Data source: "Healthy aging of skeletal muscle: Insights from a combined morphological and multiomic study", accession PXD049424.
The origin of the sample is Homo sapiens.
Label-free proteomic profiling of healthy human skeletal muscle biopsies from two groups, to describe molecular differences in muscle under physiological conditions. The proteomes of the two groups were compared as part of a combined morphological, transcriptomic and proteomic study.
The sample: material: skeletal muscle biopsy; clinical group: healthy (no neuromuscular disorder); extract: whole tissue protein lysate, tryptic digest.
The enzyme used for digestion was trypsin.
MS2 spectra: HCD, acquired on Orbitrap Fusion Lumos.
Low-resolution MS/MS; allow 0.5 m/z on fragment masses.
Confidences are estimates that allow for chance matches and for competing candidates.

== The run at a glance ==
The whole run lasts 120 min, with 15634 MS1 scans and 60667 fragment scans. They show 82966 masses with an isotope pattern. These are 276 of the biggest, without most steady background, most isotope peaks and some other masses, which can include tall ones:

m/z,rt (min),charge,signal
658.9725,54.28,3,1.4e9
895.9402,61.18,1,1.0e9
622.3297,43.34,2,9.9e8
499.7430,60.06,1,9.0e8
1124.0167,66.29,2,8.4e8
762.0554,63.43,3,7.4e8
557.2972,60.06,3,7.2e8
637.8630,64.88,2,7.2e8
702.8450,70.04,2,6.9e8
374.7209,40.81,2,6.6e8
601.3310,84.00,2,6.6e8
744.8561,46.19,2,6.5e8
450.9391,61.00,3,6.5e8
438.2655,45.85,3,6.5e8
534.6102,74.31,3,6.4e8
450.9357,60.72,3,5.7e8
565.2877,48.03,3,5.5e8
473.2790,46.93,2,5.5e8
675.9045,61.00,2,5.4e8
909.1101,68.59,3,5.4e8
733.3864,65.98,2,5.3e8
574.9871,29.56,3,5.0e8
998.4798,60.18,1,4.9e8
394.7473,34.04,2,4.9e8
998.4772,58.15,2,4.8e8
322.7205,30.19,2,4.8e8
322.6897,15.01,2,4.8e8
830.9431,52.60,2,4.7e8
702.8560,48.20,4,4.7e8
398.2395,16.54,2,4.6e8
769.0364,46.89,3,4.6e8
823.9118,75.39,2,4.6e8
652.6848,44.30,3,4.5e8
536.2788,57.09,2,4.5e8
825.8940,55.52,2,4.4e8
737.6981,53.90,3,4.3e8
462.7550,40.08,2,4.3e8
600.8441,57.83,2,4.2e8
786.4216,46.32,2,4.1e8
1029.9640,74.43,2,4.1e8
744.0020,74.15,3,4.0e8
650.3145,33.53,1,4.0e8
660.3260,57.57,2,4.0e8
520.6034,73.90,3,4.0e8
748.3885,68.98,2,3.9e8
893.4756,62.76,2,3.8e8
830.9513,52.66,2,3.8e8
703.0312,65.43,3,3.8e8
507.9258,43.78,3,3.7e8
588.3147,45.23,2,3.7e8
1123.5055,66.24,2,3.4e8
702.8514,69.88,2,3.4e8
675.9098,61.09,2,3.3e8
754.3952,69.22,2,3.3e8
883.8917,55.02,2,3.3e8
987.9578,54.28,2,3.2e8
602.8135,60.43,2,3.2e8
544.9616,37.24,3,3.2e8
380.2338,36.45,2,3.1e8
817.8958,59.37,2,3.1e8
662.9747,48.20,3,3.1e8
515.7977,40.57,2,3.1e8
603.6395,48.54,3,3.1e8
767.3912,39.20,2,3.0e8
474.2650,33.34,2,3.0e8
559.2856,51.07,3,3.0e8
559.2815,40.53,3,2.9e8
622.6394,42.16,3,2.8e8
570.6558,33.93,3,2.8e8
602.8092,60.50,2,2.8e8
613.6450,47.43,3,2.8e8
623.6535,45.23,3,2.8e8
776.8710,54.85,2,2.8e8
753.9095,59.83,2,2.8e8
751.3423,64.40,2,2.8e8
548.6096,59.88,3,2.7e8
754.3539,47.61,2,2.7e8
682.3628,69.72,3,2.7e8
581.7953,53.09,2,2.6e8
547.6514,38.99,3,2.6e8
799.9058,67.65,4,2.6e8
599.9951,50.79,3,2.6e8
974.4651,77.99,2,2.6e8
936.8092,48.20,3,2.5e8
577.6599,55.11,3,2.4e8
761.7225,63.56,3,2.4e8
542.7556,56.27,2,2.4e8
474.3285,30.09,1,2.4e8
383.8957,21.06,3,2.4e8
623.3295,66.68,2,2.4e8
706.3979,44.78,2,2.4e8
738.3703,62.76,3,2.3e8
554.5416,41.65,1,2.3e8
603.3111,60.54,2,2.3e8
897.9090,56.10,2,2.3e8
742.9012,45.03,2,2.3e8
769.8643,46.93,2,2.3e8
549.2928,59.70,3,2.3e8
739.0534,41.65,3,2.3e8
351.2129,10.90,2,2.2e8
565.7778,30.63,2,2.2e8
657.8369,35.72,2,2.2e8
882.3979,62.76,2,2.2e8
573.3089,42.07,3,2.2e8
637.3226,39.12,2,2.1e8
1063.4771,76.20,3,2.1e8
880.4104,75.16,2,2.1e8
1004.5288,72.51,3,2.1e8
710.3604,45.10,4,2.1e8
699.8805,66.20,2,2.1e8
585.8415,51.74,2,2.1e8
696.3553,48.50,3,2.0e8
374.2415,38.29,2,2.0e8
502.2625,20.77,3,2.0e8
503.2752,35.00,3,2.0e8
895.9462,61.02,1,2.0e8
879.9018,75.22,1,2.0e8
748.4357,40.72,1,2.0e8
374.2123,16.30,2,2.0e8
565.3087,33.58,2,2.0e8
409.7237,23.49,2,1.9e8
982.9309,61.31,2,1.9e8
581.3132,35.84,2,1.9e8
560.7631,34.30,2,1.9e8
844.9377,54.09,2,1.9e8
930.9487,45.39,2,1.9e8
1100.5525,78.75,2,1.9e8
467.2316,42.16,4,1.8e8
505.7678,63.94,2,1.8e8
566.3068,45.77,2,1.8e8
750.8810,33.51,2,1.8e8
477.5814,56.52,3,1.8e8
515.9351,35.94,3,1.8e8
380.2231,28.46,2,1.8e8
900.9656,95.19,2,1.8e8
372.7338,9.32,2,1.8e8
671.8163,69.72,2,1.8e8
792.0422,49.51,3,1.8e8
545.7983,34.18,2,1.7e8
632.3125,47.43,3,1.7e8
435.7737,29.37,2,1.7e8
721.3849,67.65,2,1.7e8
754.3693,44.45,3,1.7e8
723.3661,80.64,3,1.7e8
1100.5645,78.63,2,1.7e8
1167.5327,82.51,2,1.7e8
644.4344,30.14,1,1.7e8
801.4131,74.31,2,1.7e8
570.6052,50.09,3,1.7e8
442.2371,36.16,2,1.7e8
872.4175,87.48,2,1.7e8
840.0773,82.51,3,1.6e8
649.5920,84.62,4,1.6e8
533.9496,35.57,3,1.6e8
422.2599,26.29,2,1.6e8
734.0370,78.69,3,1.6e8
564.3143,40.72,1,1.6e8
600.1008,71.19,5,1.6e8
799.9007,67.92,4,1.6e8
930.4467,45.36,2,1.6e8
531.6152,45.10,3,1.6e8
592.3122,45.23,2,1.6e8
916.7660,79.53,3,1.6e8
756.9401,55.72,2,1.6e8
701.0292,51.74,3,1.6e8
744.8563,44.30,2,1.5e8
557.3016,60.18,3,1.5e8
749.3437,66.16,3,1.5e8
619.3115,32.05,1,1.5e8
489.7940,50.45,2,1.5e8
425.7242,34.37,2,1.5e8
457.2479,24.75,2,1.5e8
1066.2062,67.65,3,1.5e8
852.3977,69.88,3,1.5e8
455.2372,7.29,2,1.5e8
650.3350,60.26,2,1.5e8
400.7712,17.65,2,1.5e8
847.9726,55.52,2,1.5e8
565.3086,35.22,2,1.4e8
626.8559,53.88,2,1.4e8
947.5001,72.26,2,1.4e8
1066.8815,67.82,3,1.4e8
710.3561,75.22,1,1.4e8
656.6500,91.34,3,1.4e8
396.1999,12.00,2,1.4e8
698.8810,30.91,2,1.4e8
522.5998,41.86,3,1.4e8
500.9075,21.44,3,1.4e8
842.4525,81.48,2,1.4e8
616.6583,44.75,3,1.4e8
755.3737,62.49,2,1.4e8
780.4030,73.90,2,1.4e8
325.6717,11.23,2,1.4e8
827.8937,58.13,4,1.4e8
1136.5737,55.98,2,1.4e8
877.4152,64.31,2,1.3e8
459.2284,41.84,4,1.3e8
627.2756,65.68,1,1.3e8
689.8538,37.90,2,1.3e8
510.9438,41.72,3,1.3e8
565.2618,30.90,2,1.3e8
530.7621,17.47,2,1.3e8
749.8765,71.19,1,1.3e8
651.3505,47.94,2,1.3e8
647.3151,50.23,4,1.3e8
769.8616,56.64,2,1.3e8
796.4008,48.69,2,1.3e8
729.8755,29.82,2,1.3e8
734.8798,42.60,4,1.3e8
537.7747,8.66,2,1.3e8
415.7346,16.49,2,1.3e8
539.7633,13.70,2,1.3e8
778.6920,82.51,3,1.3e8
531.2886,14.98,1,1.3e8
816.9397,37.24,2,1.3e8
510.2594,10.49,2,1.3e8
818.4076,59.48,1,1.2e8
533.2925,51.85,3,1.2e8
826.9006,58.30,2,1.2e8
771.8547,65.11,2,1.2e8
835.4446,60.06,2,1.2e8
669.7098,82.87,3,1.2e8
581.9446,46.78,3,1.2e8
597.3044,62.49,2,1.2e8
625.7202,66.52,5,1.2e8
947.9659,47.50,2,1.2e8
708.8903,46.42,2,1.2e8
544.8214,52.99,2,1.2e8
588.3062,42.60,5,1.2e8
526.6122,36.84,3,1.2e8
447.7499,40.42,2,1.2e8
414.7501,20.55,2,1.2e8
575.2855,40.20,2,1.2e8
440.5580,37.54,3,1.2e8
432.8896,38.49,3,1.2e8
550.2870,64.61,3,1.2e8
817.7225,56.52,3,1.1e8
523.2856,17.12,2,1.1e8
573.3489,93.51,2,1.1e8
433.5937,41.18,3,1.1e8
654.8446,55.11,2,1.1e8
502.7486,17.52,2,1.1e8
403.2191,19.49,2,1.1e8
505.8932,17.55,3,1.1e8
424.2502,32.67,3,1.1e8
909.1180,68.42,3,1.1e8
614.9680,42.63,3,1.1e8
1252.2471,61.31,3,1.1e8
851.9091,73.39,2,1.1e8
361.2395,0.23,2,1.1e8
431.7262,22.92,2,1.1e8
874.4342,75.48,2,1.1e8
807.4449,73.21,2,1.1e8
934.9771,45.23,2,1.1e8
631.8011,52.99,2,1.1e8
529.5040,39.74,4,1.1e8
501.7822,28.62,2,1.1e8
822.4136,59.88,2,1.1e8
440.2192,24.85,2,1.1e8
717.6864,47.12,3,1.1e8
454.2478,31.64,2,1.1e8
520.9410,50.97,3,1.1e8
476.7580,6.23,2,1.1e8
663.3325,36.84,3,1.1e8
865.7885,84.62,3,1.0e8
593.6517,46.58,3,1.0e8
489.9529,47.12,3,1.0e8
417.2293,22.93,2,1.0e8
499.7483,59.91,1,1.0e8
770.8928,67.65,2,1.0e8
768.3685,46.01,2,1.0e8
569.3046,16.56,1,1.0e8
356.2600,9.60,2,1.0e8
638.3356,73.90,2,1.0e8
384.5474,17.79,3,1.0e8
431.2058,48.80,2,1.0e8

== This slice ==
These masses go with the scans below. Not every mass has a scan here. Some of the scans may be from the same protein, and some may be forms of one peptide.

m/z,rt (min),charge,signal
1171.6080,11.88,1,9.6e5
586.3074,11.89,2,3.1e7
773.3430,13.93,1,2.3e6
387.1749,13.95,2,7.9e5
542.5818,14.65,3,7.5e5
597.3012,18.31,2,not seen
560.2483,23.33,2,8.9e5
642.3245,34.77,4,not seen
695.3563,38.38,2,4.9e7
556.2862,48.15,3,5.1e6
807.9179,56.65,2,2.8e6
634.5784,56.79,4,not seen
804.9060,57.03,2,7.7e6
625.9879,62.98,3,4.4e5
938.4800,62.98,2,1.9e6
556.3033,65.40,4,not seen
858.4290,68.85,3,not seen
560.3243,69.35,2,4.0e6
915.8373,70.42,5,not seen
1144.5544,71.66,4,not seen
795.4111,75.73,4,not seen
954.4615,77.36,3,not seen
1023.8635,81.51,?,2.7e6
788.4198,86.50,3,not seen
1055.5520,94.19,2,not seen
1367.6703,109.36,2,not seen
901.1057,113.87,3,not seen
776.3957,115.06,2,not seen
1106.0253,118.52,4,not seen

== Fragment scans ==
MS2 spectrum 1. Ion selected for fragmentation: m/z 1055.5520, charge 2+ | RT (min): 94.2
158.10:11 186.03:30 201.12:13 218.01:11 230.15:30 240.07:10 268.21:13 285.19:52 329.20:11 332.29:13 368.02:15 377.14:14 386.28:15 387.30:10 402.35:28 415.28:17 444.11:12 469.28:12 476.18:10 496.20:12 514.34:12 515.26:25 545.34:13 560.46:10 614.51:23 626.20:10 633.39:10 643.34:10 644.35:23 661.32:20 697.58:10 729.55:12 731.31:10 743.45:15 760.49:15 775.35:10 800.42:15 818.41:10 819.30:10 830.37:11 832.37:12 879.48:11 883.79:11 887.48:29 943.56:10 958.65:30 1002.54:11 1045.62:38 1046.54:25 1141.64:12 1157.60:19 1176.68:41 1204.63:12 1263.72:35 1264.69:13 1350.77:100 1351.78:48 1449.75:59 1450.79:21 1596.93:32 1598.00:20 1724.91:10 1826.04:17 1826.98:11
Putative IDs:
* NAVTQFVSSMSASADVLALAK (high)
Peak labels: 402.35 y4; 614.51 y6; 729.55 y7; 800.42 y8; 887.48 y9; 958.65 y10; 1045.62 y11; 1176.68 y12; 1263.72 y13; 1350.77 y14; 1449.75 y15; 1596.93 y16; 1724.91 y17; 1826.04 y18; 186.03 b2; 285.19 b3; 386.28 b4; 514.34 b5; 661.32 b6; 760.49 b7; 201.12 y2-17; 268.21 b3-17; 643.34 b6-18; 644.35 b6-17; 743.45 b7-17; 830.37 b8-17; 158.10 a2; 633.39 a6; 1264.69 y13 M+1; 1351.78 y14 M+1; 1450.79 y15 M+1; 1598.00 y16 M+1; 1826.98 y18 M+1

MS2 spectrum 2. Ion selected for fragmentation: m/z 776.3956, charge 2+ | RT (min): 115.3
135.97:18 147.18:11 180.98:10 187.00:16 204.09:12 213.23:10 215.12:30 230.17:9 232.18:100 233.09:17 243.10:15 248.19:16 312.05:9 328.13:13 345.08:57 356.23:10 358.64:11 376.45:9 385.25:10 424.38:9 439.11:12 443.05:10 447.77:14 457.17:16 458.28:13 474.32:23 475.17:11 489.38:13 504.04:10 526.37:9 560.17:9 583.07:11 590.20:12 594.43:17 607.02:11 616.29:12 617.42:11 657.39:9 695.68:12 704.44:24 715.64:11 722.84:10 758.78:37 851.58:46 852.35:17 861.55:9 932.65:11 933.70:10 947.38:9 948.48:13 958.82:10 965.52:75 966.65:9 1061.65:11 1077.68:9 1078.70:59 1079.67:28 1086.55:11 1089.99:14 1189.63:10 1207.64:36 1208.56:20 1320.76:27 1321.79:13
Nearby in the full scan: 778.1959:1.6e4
Putative IDs:
* CQLEINFNTLQTK (high)
Peak labels: 147.18 y1; 248.19 y2; 489.38 y4; 704.44 y6; 851.58 y7; 965.52 y8; 1078.70 y9; 1207.64 y10; 1320.76 y11; 232.18 b2; 345.08 b3; 474.32 b4; 230.17 y2-18; 948.48 y8-17; 1061.65 y9-17; 1189.63 y10-18; 215.12 b2-17; 328.13 b3-17; 457.17 b4-17; 204.09 a2; 966.65 y8 M+1; 1079.67 y9 M+1; 1208.56 y10 M+1; 1321.79 y11 M+1

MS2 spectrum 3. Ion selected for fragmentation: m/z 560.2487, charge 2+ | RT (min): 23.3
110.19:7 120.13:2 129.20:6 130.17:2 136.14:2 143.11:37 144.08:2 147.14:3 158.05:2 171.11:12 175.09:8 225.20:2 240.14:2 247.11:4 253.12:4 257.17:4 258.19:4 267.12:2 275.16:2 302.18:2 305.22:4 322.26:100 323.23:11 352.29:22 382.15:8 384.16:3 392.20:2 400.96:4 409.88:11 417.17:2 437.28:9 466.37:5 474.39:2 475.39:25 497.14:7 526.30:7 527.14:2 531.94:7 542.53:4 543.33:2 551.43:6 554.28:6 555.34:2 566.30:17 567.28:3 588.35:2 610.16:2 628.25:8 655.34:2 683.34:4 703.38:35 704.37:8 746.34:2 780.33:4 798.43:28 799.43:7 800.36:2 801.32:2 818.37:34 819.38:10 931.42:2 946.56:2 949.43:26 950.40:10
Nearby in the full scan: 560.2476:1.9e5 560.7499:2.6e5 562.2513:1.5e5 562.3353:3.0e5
Putative IDs:
* GLMDHEDFR (high)
Peak labels: 175.09 y1; 322.26 y2; 437.28 y3; 566.30 y4; 703.38 y5; 352.29 y5^2; 818.37 y6; 409.88 y6^2; 949.43 y7; 475.39 y7^2; 531.94 y8^2; 171.11 b2; 302.18 b3; 417.17 b4; 554.28 b5; 683.34 b6; 798.43 b7; 305.22 y2-17; 931.42 y7-18; 780.33 b7-18; 143.11 a2; 526.30 a5; 551.43 precursor-18^2; 110.19 H immonium; 120.13 F immonium; 555.34 b5 M+1; 567.28 y4 M+1; 704.37 y5 M+1; 799.43 b7 M+1; 819.38 y6 M+1; 950.40 y7 M+1

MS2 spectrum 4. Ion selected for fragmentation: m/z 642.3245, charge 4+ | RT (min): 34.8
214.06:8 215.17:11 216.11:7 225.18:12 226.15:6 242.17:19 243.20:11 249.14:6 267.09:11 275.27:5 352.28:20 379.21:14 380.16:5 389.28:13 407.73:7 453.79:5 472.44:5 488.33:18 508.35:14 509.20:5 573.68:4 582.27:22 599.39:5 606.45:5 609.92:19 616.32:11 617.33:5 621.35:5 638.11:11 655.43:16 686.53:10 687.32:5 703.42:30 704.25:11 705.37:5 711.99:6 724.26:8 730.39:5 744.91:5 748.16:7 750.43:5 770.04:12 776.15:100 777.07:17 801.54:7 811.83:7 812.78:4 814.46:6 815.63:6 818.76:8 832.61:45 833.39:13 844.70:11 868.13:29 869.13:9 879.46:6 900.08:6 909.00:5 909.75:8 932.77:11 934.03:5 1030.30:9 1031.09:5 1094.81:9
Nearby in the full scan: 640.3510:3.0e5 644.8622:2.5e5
Putative IDs: no reliable match

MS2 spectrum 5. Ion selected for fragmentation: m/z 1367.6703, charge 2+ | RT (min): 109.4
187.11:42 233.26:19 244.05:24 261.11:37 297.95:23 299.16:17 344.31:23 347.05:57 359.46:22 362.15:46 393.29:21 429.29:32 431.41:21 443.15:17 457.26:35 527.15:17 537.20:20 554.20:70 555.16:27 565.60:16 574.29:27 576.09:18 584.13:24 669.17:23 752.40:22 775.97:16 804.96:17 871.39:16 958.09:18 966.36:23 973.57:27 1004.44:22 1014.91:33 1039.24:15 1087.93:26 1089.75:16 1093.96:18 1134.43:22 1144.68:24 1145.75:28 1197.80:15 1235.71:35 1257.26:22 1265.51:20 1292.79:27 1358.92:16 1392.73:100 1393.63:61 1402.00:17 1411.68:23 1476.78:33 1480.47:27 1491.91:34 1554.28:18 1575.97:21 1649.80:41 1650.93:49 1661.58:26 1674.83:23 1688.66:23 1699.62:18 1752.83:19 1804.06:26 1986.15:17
Putative IDs:
* IM(ox)TLVDPNGQGTVTFQSFIDFMTR (fairly high)
Peak labels: 554.20 y4; 669.17 y5; 1144.68 y9; 1392.73 y11; 1491.91 y12; 1649.80 y14; 261.11 b2; 362.15 b3; 574.29 b5; 537.20 y4-17; 244.05 b2-17; 457.26 b4-18; 233.26 a2; 1358.92 precursor-18^2; 555.16 y4 M+1; 1393.63 y11 M+1; 1650.93 y14 M+1

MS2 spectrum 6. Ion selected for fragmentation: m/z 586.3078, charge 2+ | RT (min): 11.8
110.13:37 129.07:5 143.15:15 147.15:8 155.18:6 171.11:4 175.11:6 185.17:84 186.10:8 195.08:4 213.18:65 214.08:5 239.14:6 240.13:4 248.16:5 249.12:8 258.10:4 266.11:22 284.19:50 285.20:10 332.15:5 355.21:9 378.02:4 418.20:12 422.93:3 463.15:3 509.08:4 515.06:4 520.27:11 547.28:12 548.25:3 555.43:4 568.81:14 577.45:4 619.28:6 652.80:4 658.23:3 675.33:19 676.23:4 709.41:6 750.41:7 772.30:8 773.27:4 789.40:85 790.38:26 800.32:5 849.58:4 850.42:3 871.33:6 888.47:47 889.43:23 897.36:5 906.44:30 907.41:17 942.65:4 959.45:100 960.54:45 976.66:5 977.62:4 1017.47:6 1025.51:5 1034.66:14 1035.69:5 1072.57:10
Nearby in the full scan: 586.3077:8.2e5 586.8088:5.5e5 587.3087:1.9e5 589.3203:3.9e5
Putative IDs:
* VLAVNQENER (high)
Peak labels: 175.11 y1; 418.20 y3; 547.28 y4; 675.33 y5; 789.40 y6; 888.47 y7; 959.45 y8; 1072.57 y9; 213.18 b2; 284.19 b3; 658.23 y5-17; 772.30 y6-17; 871.33 y7-17; 195.08 b2-18; 266.11 b3-18; 185.17 a2; 355.21 a4; 577.45 precursor-18^2; 548.25 y4 M+1; 676.23 y5 M+1; 773.27 y6-17 M+1; 790.38 y6 M+1; 889.43 y7 M+1; 960.54 y8 M+1

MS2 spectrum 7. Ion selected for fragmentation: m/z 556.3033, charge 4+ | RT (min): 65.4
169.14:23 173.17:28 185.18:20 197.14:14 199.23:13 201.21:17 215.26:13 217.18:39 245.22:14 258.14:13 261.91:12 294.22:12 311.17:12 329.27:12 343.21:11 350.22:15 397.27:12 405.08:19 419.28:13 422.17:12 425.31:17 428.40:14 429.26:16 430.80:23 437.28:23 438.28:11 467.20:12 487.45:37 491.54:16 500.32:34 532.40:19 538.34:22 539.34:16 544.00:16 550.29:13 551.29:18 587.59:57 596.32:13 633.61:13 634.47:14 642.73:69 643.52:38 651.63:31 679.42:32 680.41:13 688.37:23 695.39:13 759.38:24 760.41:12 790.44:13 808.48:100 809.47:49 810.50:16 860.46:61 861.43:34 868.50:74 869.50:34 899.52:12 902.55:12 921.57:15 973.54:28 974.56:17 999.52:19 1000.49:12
Putative IDs:
* IVHSIEEIQSLITAHEQFK (high)
Peak labels: 294.22 y2; 422.17 y3; 551.29 y4; 688.37 y5; 759.38 y6; 860.46 y7; 430.80 y7^2; 973.54 y8; 487.45 y8^2; 544.00 y9^2; 587.59 y10^2; 651.63 y11^2; 350.22 b3; 437.28 b4; 550.29 b5; 679.42 b6; 808.48 b7; 921.57 b8; 419.28 b4-18; 532.40 b5-18; 790.44 b7-18; 185.18 a2; 680.41 b6 M+1; 760.41 y6 M+1; 809.47 b7 M+1; 861.43 y7 M+1; 974.56 y8 M+1

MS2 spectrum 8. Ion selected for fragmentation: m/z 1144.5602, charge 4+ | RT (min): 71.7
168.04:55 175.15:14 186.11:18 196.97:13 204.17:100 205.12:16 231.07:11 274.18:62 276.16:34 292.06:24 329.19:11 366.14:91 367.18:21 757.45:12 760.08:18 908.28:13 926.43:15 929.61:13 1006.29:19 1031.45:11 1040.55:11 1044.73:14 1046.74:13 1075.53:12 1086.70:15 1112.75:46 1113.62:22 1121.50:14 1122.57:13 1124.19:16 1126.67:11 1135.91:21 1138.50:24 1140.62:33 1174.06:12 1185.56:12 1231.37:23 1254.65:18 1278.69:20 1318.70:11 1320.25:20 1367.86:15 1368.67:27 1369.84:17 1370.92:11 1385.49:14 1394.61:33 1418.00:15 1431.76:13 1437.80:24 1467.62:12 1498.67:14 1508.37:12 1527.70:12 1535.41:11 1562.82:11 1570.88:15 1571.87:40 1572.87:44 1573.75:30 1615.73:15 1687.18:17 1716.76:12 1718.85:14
Putative IDs:
* KHEAFESDLAAHQDRVEQIAAIAQELNELDYHDAVNVNDR with an M+1 precursor (low)
* KHEAFESDLAAHQDRVEQIAAIAQELNELDYHDAVN(deam)VNDR (very low)
* KHEAFESDLAAHQDRVEQIAAIAQELNELDYHDAVNVN(deam)DR (very low)
Peak labels for the leading candidate: 175.15 y1; 1498.67 y26^2; 1046.74 b18^2; 1138.50 b20^2; 1174.06 b21^2; 1394.61 b25^2; 1508.37 b27^2; 1572.87 b28^2; 1086.70 b29^3; 1687.18 b30^2; 1320.25 b35^3; 1467.62 b39^3; 926.43 b8-18; 1040.55 b9-17; 1318.70 b12-18; 1718.85 b15-17; 1185.56 y21^2 or y10-17

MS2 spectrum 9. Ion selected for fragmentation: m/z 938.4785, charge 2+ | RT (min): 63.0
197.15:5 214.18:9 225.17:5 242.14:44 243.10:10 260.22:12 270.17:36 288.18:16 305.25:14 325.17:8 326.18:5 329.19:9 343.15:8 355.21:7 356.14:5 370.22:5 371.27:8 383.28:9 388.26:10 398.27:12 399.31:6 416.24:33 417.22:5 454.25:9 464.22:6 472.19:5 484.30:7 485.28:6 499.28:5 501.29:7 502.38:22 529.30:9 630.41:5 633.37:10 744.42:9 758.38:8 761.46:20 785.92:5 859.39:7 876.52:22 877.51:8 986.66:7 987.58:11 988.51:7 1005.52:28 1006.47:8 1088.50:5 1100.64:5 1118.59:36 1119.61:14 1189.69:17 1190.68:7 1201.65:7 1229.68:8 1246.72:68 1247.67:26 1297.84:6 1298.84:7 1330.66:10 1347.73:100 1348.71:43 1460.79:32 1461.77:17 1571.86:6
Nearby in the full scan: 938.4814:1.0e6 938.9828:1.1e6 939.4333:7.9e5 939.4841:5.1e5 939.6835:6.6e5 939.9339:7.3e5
Putative IDs:
* SSIQITGALEDQMNQLK (high)
Peak labels: 388.26 y3; 502.38 y4; 633.37 y5; 761.46 y6; 876.52 y7; 1005.52 y8; 1118.59 y9; 1189.69 y10; 1246.72 y11; 1347.73 y12; 1460.79 y13; 288.18 b3; 416.24 b4; 529.30 b5; 630.41 b6; 758.38 b8; 242.14 y2-18; 370.22 y3-18; 371.27 y3-17; 484.30 y4-18; 744.42 y6-17; 859.39 y7-17; 987.58 y8-18; 1100.64 y9-18; 1229.68 y11-17; 1330.66 y12-17; 1571.86 y14-17; 785.92 y14-18^2; 270.17 b3-18; 398.27 b4-18; 501.29 a5; 260.22 y2 or a3; 417.22 b4 M+1; 877.51 y7 M+1; 1006.47 y8 M+1; 1119.61 y9 M+1; 1190.68 y10 M+1; 1247.67 y11 M+1; 1348.71 y12 M+1; 1461.77 y13 M+1

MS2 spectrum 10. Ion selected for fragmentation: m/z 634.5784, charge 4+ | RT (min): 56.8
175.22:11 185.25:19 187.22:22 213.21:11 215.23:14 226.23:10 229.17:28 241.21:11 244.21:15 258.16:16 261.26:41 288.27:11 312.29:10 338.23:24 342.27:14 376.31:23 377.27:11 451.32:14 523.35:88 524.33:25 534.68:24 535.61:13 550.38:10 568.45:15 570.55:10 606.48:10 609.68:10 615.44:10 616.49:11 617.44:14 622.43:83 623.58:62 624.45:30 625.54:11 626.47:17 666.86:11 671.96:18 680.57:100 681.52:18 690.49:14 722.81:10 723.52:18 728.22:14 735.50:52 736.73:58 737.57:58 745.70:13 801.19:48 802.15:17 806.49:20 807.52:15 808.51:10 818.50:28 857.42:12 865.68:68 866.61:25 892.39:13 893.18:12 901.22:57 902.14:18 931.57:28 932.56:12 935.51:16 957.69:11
Putative IDs: not identified

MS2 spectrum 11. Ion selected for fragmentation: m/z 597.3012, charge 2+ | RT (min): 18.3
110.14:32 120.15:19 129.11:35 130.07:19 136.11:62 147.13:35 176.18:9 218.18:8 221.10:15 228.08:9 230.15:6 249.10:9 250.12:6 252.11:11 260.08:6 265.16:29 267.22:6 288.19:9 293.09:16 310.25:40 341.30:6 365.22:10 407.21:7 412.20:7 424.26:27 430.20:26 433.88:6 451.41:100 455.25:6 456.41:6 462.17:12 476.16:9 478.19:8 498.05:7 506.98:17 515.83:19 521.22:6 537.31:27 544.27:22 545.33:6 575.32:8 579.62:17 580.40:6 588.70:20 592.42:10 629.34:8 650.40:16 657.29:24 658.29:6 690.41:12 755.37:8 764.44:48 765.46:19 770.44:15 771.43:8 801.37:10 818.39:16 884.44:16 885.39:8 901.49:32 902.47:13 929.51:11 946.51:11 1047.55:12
Putative IDs:
* YEHNIINYK (high)
Peak labels: 147.13 y1; 310.25 y2; 424.26 y3; 537.31 y4; 650.40 y5; 764.44 y6; 901.49 y7; 451.41 y7^2; 293.09 b2; 430.20 b3; 544.27 b4; 657.29 b5; 770.44 b6; 884.44 b7; 1047.55 b8; 129.11 y1-18; 407.21 y3-17; 412.20 b3-18; 265.16 a2; 629.34 a5; 110.14 H immonium; 545.33 b4 M+1; 658.29 b5 M+1; 765.46 y6 M+1; 771.43 b6 M+1; 885.39 b7 M+1; 902.47 y7 M+1

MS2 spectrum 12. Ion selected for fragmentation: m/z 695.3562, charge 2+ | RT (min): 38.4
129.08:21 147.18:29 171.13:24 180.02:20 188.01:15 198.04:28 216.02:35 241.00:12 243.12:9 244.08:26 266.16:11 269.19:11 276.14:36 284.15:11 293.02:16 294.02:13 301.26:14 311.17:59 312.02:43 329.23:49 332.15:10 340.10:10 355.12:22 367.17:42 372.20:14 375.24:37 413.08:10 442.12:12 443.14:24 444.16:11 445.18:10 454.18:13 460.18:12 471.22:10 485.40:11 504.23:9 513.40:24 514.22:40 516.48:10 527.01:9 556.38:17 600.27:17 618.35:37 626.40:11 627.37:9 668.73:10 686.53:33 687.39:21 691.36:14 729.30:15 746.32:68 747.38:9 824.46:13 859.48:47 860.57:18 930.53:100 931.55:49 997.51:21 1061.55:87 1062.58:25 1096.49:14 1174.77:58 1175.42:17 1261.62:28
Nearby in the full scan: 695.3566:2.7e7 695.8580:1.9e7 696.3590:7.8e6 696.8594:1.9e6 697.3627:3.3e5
Putative IDs:
* QSIMAIQNEVEK (high)
Peak labels: 147.18 y1; 276.14 y2; 375.24 y3; 504.23 y4; 618.35 y5; 746.32 y6; 859.48 y7; 930.53 y8; 1061.55 y9; 1174.77 y10; 1261.62 y11; 216.02 b2; 329.23 b3; 460.18 b4; 129.08 y1-18; 198.04 b2-18; 311.17 b3-18; 443.14 b4-17; 514.22 b5-17; 626.40 b6-18; 997.51 b9-18; 1096.49 b10-18; 301.26 a3; 686.53 precursor-18^2; 747.38 y6 M+1; 860.57 y7 M+1; 931.55 y8 M+1; 1062.58 y9 M+1

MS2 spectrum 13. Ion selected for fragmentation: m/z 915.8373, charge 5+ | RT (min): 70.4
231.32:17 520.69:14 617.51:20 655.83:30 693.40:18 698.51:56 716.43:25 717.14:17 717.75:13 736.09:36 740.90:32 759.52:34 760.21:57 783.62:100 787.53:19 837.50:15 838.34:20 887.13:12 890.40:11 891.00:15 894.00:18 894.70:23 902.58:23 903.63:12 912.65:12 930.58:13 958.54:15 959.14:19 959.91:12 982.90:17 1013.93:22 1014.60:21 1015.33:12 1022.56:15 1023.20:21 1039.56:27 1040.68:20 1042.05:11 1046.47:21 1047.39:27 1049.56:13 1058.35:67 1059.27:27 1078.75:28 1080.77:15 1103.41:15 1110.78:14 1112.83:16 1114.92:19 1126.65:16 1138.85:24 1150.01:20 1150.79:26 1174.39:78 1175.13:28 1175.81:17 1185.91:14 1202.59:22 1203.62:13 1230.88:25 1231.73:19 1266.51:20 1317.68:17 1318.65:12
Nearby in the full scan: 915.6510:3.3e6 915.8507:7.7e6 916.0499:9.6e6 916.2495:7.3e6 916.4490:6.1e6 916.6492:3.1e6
Putative IDs:
* KHEAFESDLAAHQ(deam)DRVEQIAAIAQELNELDYHDAVNVNDR (very low)
* KHEAFESDLAAHQDRVEQIAAIAQ(deam)ELNELDYHDAVNVNDR (very low)
* KHEAFESDLAAHQDRVEQ(deam)IAAIAQELNELDYHDAVNVNDR (very low)
* KHEAFESDLAAHQDR(cit)VEQIAAIAQELNELDYHDAVNVNDR (very low)
Peak labels for the leading candidate: 617.51 y5; 716.43 y6; 787.53 y7; 902.58 y8; 1039.56 y9; 1202.59 y10; 1317.68 y11; 837.50 y14^2; 894.00 y15^2; 958.54 y16^2; 1058.35 y18^2; 1185.91 y21^2; 1080.77 y28^3; 1047.39 b18^2; 1174.39 b21^2; 783.62 b21^3; 1022.56 y9-17 or y17^2; 1150.01 y20^2 or y30^3; 903.63 y8 M+1; 1040.68 y9 M+1; 1203.62 y10 M+1

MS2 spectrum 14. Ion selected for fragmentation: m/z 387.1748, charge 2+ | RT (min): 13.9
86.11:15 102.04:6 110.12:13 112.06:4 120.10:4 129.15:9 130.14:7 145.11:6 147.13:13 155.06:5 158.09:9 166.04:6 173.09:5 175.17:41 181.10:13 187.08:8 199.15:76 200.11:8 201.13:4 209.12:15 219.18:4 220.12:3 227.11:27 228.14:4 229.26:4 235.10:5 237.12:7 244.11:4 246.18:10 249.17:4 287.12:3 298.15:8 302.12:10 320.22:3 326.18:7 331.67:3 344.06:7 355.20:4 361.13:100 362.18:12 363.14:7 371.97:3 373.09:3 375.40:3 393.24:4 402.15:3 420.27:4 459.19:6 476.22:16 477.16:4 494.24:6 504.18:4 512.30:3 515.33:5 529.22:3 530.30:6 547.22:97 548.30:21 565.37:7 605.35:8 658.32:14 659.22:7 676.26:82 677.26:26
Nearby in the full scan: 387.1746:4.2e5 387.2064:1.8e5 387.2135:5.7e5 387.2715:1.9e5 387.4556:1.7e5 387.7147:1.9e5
Putative IDs:
* PEADGER (high)
Peak labels: 175.17 y1; 361.13 y3; 476.22 y4; 547.22 y5; 676.26 y6; 227.11 b2; 298.15 b3; 158.09 y1-17; 287.12 y2-17; 459.19 y4-17; 529.22 y5-18; 658.32 y6-18; 209.12 b2-18; 199.15 a2; 362.18 y3 M+1; 477.16 y4 M+1; 548.30 y5 M+1; 677.26 y6 M+1

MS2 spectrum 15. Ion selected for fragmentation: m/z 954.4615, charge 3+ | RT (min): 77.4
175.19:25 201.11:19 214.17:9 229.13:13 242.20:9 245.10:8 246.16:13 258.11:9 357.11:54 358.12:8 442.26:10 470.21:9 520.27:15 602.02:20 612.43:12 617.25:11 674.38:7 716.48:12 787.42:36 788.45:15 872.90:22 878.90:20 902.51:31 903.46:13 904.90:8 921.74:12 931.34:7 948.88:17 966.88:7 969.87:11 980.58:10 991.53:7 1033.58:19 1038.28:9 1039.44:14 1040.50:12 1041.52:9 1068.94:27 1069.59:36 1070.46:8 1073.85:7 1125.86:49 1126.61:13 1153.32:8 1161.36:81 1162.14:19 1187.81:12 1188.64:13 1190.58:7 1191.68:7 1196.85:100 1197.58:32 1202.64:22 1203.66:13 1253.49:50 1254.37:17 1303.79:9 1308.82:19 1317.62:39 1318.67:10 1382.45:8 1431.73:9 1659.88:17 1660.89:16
Putative IDs:
* VEQIAAIAQELNELDYHDAVNVNDR, carrying a sodium ion in place of a proton (+21.982 Da) at an undetermined site (fairly high)
Peak labels: 175.19 y1; 617.25 y5; 787.42 y7; 902.51 y8; 1039.44 y9; 520.27 y9^2; 1202.64 y10; 602.02 y10^2; 1317.62 y11; 904.90 y15^2; 969.87 y16^2; 1033.58 y17^2; 1068.94 y18^2; 1125.86 y19^2; 1161.36 y20^2; 1196.85 y21^2; 1253.49 y22^2; 921.74 y24^3; 229.13 b2; 357.11 b3; 470.21 b4; 612.43 b6; 1431.73 b13; 1659.88 b15; 980.58 b17^2; 1038.28 b18^2; 1073.85 b19^2; 1187.81 y21-18^2; 201.11 a2; 716.48 y6 or b13^2; 948.88 precursor-18^3; 358.12 b3 M+1; 788.45 y7 M+1; 903.46 y8 M+1; 1040.50 y9 M+1; 1203.66 y10 M+1; 1318.67 y11 M+1; 1660.89 b15 M+1

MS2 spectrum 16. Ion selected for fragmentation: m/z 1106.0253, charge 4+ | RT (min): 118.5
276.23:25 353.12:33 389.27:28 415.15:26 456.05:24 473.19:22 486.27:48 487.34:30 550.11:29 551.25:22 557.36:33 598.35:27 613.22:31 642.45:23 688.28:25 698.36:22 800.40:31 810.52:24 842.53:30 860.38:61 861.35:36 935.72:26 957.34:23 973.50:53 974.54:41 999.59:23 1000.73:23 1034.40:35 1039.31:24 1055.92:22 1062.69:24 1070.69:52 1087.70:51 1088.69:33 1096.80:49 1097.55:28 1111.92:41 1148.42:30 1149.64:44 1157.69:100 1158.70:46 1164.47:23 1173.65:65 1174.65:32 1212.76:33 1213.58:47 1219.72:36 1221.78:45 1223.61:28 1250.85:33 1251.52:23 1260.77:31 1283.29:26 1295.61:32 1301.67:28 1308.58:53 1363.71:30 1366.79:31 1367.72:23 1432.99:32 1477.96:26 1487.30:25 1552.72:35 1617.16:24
Putative IDs:
* AAPFNNWMEGAMEDLQDMFIVHSIEEIQSLITAHEQFK with an M+1 precursor (medium)
Peak labels: 688.28 y5; 860.38 y7; 973.50 y8; 1173.65 y10; 1301.67 y11; 1111.92 y19^2; 1250.85 y21^2; 1308.58 y22^2; 1034.40 y26^3; 842.53 y7-18; 598.35 b6-17; 473.19 a5; 276.23 y2-18 or y4^2; 861.35 y7 M+1; 974.54 y8 M+1; 1174.65 y10 M+1

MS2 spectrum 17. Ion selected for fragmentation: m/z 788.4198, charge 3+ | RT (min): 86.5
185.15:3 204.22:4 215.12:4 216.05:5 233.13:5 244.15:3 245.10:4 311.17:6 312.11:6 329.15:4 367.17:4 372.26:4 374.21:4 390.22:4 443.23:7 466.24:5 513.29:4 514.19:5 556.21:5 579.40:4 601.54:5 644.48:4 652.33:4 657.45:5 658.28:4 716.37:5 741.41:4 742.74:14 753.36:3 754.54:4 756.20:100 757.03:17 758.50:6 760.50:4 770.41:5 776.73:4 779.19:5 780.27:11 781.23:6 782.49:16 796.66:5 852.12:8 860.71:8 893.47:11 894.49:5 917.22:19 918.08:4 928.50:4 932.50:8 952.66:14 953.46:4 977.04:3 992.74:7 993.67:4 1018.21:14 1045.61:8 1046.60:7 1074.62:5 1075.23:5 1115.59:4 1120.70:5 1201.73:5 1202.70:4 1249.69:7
Against scan 12, the neutral mass is about 973.54 Da heavier. The peaks in common include scan 12's b2 and b3. Shifted by that mass: that scan's y1 to 1120.70 (y9 here), y2 to 1249.69 (y10 here).
Putative IDs:
* QSIMAIQNEVEKVIQSYNIR (high)
Peak labels: 652.33 y5; 780.27 y6; 893.47 y7; 1120.70 y9; 1249.69 y10; 796.66 y13^2; 917.22 y15^2; 952.66 y16^2; 1018.21 y17^2; 1074.62 y18^2; 216.05 b2; 329.15 b3; 644.48 b6; 311.17 b3-18; 443.23 b4-17; 513.29 b5-18; 514.19 b5-17; 782.49 precursor-18^3; 781.23 y6 M+1; 894.49 y7 M+1

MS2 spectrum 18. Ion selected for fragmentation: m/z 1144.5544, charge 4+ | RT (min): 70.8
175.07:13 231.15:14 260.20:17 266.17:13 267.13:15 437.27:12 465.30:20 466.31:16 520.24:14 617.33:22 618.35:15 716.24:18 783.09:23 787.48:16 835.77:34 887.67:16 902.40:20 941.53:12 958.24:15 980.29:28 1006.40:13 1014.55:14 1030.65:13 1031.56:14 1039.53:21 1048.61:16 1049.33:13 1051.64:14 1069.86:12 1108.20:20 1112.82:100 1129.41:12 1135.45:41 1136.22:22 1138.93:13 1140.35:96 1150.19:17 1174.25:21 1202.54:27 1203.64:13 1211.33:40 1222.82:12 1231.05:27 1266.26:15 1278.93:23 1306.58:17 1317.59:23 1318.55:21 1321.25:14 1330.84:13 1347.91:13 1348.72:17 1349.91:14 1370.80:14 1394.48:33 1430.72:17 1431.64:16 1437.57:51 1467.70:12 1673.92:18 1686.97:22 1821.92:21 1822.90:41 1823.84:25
Putative IDs:
* KHEAFESDLAAHQDRVEQIAAIAQELNELDYHDAVNVNDR with an M+1 precursor (medium)
* KHEAFESDLAAHQDRVEQ(deam)IAAIAQELNELDYHDAVNVNDR (very low)
Peak labels for the leading candidate: 175.07 y1; 617.33 y5; 787.48 y7; 902.40 y8; 1039.53 y9; 1202.54 y10; 1317.59 y11; 1430.72 y12; 1150.19 y20^2; 1306.58 y23^2; 1370.80 y24^2; 1211.33 y32^3; 266.17 b2; 1138.93 b20^2; 1174.25 b21^2; 783.09 b21^3; 1231.05 b22^2; 1266.26 b23^2; 1686.97 b30^2; 1467.70 b39^3; 520.24 y9^2 or b9-18^2; 716.24 y6 or y12^2; 1321.25 b24-18^2 or y35^3; 1394.48 b25^2 or y37^3; 1203.64 y10 M+1; 1318.55 y11 M+1; 1431.64 y12 M+1

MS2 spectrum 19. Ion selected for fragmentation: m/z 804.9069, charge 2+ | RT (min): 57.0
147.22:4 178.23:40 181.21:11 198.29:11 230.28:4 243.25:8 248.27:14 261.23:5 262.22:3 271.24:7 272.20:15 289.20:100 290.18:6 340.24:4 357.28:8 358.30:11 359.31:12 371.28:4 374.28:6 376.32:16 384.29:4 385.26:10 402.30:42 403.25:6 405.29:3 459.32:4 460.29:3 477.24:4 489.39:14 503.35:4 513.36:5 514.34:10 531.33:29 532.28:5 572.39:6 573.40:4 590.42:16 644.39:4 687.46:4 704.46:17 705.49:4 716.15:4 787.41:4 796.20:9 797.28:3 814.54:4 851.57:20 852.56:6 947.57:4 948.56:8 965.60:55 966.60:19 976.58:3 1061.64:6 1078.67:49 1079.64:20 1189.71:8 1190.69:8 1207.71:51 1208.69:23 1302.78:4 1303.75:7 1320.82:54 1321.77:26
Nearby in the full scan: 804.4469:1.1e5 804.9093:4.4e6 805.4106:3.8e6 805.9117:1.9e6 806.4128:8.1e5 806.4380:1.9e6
Against scan 2, this peptide measures about 57.02 Da heavier. Shared peaks include that scan's y2, y4, y6, y7, y8, y9, y10 and y11. Moved by the same mass: scan 2's b2 to 289.20, b3 to 402.30, b4 to 531.33.
Putative IDs:
* C(cam)QLEINFNTLQTK (high)
Peak labels: 147.22 y1; 248.27 y2; 376.32 y3; 489.39 y4; 590.42 y5; 704.46 y6; 851.57 y7; 965.60 y8; 1078.67 y9; 1207.71 y10; 1320.82 y11; 289.20 b2; 402.30 b3; 531.33 b4; 644.39 b5; 230.28 y2-18; 358.30 y3-18; 359.31 y3-17; 572.39 y5-18; 687.46 y6-17; 947.57 y8-18; 948.56 y8-17; 1061.64 y9-17; 1189.71 y10-18; 1190.69 y10-17; 1302.78 y11-18; 1303.75 y11-17; 271.24 b2-18; 272.20 b2-17; 384.29 b3-18; 385.26 b3-17; 513.36 b4-18; 514.34 b4-17; 261.23 a2; 374.28 a3; 503.35 a4; 796.20 precursor-18^2; 403.25 b3 M+1; 532.28 b4 M+1; 705.49 y6 M+1; 852.56 y7 M+1; 966.60 y8 M+1; 1079.64 y9 M+1; 1208.69 y10 M+1; 1321.77 y11 M+1

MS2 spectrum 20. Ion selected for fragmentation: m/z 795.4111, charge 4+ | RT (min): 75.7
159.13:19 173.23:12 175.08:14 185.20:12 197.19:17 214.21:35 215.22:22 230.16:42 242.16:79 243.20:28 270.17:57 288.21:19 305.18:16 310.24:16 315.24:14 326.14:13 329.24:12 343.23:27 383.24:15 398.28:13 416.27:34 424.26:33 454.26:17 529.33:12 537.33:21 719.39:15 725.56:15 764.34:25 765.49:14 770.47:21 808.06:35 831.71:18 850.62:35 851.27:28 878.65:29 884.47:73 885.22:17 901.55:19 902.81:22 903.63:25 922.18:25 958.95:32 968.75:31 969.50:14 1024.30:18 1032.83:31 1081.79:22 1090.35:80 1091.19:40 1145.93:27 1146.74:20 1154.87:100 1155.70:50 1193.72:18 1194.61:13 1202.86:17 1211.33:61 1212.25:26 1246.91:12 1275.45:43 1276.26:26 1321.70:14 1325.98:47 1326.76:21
Compared with scan 9, the neutral mass is about 1302.67 Da heavier. The peaks in common include that scan's b3, b4 and b5.
Putative IDs:
* SSIQITGALEDQMNQLKQYEHNIINYK (fairly high)
Peak labels: 310.24 y2; 424.26 y3; 537.33 y4; 764.34 y6; 901.55 y7; 1193.72 y9; 1321.70 y10; 725.56 y11^2; 902.81 y14^2; 968.75 y15^2; 1032.83 y16^2; 1090.35 y17^2; 1154.87 y18^2; 1211.33 y19^2; 808.06 y19^3; 1246.91 y20^2; 831.71 y20^3; 1275.45 y21^2; 850.62 y21^3; 1325.98 y22^2; 922.18 y23^3; 175.08 b2; 288.21 b3; 416.27 b4; 529.33 b5; 270.17 b3-18; 398.28 b4-18; 884.47 y22^3 or y7-17; 765.49 y6 M+1; 1194.61 y9 M+1

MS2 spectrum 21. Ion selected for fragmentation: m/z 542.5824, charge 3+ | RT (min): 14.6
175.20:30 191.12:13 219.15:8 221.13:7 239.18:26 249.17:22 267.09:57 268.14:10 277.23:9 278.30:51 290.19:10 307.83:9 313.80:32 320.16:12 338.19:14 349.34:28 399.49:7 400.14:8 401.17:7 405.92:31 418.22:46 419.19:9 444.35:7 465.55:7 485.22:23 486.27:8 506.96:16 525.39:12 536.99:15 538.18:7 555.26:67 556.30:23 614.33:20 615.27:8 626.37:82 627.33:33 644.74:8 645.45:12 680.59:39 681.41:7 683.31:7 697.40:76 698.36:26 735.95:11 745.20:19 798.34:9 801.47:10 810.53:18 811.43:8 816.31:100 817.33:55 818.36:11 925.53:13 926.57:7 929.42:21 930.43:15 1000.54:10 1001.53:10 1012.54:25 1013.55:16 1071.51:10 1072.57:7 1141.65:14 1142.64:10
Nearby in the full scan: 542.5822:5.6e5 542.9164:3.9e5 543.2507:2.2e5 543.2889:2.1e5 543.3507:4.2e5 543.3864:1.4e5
Putative IDs:
* HEAFESDLAAHQDR (high)
Peak labels: 175.20 y1; 290.19 y2; 418.22 y3; 555.26 y4; 278.30 y4^2; 626.37 y5; 313.80 y5^2; 697.40 y6; 349.34 y6^2; 810.53 y7; 405.92 y7^2; 925.53 y8; 1012.54 y9; 506.96 y9^2; 1141.65 y10; 644.74 y11^2; 680.59 y12^2; 745.20 y13^2; 267.09 b2; 338.19 b3; 485.22 b4; 614.33 b5; 307.83 b5^2; 816.31 b7; 929.42 b8; 465.55 b8^2; 1000.54 b9; 1071.51 b10; 735.95 y13-18^2; 249.17 b2-18; 320.16 b3-18; 683.31 b6-18; 798.34 b7-18; 239.18 a2; 419.19 y3 M+1; 486.27 b4 M+1; 556.30 y4 M+1; 615.27 b5 M+1; 627.33 y5 M+1; 698.36 y6 M+1; 811.43 y7 M+1; 817.33 b7 M+1; 926.57 y8 M+1; 930.43 b8 M+1; 1013.55 y9 M+1; 1072.57 b10 M+1; 1142.64 y10 M+1

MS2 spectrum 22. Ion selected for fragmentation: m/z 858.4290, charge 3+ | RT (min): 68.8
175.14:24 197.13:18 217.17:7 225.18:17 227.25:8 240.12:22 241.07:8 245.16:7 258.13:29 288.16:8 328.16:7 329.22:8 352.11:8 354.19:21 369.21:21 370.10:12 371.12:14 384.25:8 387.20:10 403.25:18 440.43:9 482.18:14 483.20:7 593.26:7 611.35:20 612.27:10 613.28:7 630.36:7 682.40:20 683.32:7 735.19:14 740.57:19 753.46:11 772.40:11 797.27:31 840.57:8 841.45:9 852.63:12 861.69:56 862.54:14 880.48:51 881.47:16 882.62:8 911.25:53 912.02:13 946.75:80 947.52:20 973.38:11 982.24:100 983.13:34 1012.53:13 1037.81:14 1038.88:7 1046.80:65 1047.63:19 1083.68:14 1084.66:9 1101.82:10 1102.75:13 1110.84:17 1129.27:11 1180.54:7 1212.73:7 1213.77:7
Putative IDs:
* E(-h2o)IEQEAAVELSQLRDPQHDLDR (very low)
* EIEQE(-h2o)AAVELSQLRDPQHDLDR (very low)
* EIE(-h2o)QEAAVELSQLRDPQHDLDR (very low)
Peak labels for the leading candidate: 175.14 y1; 403.25 y3; 328.16 y5^2; 880.48 y7; 740.57 y12^2; 797.27 y13^2; 861.69 y14^2; 911.25 y15^2; 946.75 y16^2; 982.24 y17^2; 1046.80 y18^2; 1110.84 y19^2; 225.18 b2; 354.19 b3; 482.18 b4; 611.35 b5; 682.40 b6; 753.46 b7; 1101.82 y19-18^2; 593.26 b5-18; 197.13 a2; 612.27 b5 M+1; 683.32 b6 M+1; 881.47 y7 M+1

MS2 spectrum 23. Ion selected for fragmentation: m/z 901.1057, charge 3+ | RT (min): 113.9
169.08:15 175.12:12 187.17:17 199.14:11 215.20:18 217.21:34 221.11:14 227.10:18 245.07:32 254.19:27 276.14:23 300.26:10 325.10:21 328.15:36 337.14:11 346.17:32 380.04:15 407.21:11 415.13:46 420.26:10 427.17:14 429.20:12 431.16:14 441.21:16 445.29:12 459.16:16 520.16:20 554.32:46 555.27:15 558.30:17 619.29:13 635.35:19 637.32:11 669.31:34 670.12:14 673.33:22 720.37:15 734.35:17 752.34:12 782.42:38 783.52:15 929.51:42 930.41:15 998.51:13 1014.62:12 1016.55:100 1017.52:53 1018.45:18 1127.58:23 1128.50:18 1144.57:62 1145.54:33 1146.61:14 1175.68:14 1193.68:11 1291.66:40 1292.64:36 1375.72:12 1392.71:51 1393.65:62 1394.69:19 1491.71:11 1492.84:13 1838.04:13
Putative IDs:
* IMTLVDPN(-nh3)GQGTVTFQSFIDFMTR (low)
* IMTLVDPNGQ(-nh3)GTVTFQSFIDFMTR (very low)
Peak labels for the leading candidate: 175.12 y1; 276.14 y2; 407.21 y3; 554.32 y4; 669.31 y5; 782.42 y6; 929.51 y7; 1016.55 y8; 1144.57 y9; 1291.66 y10; 1392.71 y11; 1491.71 y12; 245.07 b2; 346.17 b3; 459.16 b4; 558.30 b5; 673.33 b6; 998.51 y8-18; 1127.58 y9-17; 1375.72 y11-17; 227.10 b2-18; 441.21 b4-18; 752.34 b7-18; 217.21 a2; 555.27 y4 M+1; 670.12 y5 M+1; 783.52 y6 M+1; 930.41 y7 M+1; 1017.52 y8 M+1; 1128.50 y9-17 M+1; 1145.54 y9 M+1; 1292.64 y10 M+1; 1492.84 y12 M+1

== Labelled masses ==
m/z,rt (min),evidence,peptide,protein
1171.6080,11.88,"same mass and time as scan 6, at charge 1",VLAVNQENER,ACTN2
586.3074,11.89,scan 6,VLAVNQENER,ACTN2
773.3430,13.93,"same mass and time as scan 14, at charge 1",PEADGER,ACTN2
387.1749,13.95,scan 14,PEADGER,ACTN2
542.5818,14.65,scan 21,HEAFESDLAAHQDR,ACTN2 (or a close relative)
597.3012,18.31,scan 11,YEHNIINYK,ACTN2
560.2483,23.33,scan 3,GLMDHEDFR,ACTN2
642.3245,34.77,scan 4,unassigned,-
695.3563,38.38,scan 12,QSIMAIQNEVEK,ACTN2
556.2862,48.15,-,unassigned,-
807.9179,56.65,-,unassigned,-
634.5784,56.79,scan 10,unassigned,-
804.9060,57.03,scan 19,C(cam)QLEINFNTLQTK,ACTN2 (or a close relative)
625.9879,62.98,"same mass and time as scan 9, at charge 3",SSIQITGALEDQMNQLK,ACTN2
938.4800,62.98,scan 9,SSIQITGALEDQMNQLK,ACTN2
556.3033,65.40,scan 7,IVHSIEEIQSLITAHEQFK,ACTN2
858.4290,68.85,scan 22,E(-h2o)IEQEAAVELSQLRDPQHDLDR (site uncertain),UQCRFS1
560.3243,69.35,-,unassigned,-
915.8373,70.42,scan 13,KHEAFESDLAAHQ(deam)DRVEQIAAIAQELNELDYHDAVNVNDR (only a guess),"ACTN2, if the peptide is right"
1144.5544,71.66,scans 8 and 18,KHEAFESDLAAHQDRVEQIAAIAQELNELDYHDAVNVNDR with an M+1 precursor (uncertain),"ACTN2, if the peptide is right"
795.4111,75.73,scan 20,SSIQITGALEDQMNQLKQYEHNIINYK,ACTN2
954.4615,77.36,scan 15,"VEQIAAIAQELNELDYHDAVNVNDR plus a sodium ion in place of a proton (+21.982 Da), site not determined",ACTN2
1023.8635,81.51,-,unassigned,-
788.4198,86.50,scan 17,QSIMAIQNEVEKVIQSYNIR,ACTN2
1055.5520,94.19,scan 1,NAVTQFVSSMSASADVLALAK,UQCRFS1 (or a close relative)
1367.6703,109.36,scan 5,IM(ox)TLVDPNGQGTVTFQSFIDFMTR,ACTN2
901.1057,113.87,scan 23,IMTLVDPN(-nh3)GQGTVTFQSFIDFMTR (only a guess),"ACTN2, if the peptide is right"
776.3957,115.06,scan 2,CQLEINFNTLQTK,ACTN2 (or a close relative)
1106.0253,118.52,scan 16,AAPFNNWMEGAMEDLQDMFIVHSIEEIQSLITAHEQFK with an M+1 precursor (uncertain),"ACTN2, if the peptide is right"

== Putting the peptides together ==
- Scans 1 and 22: 2 peptides of Cytochrome b-c1 complex subunit Rieske, mitochondrial (UQCRFS1, P47985). These scans cover residues 131-151 and 183-204 of its 274 residues. 1 of the peptides could also come from a close relative.
- Scans 2, 3, 5, 6, 7, 9, 11, 12, 14, 15, 17, 19, 20 and 21: 13 peptides of Alpha-actinin-2 (ACTN2, P35609). These scans cover residues 272-281, 339-351, 444-482, 544-562, 566-592, 663-689, 771-779 and 797-820 of its 894 residues. 2 of the peptides could also come from a close relative. Scans 8, 13, 16, 18 and 23 may belong here too.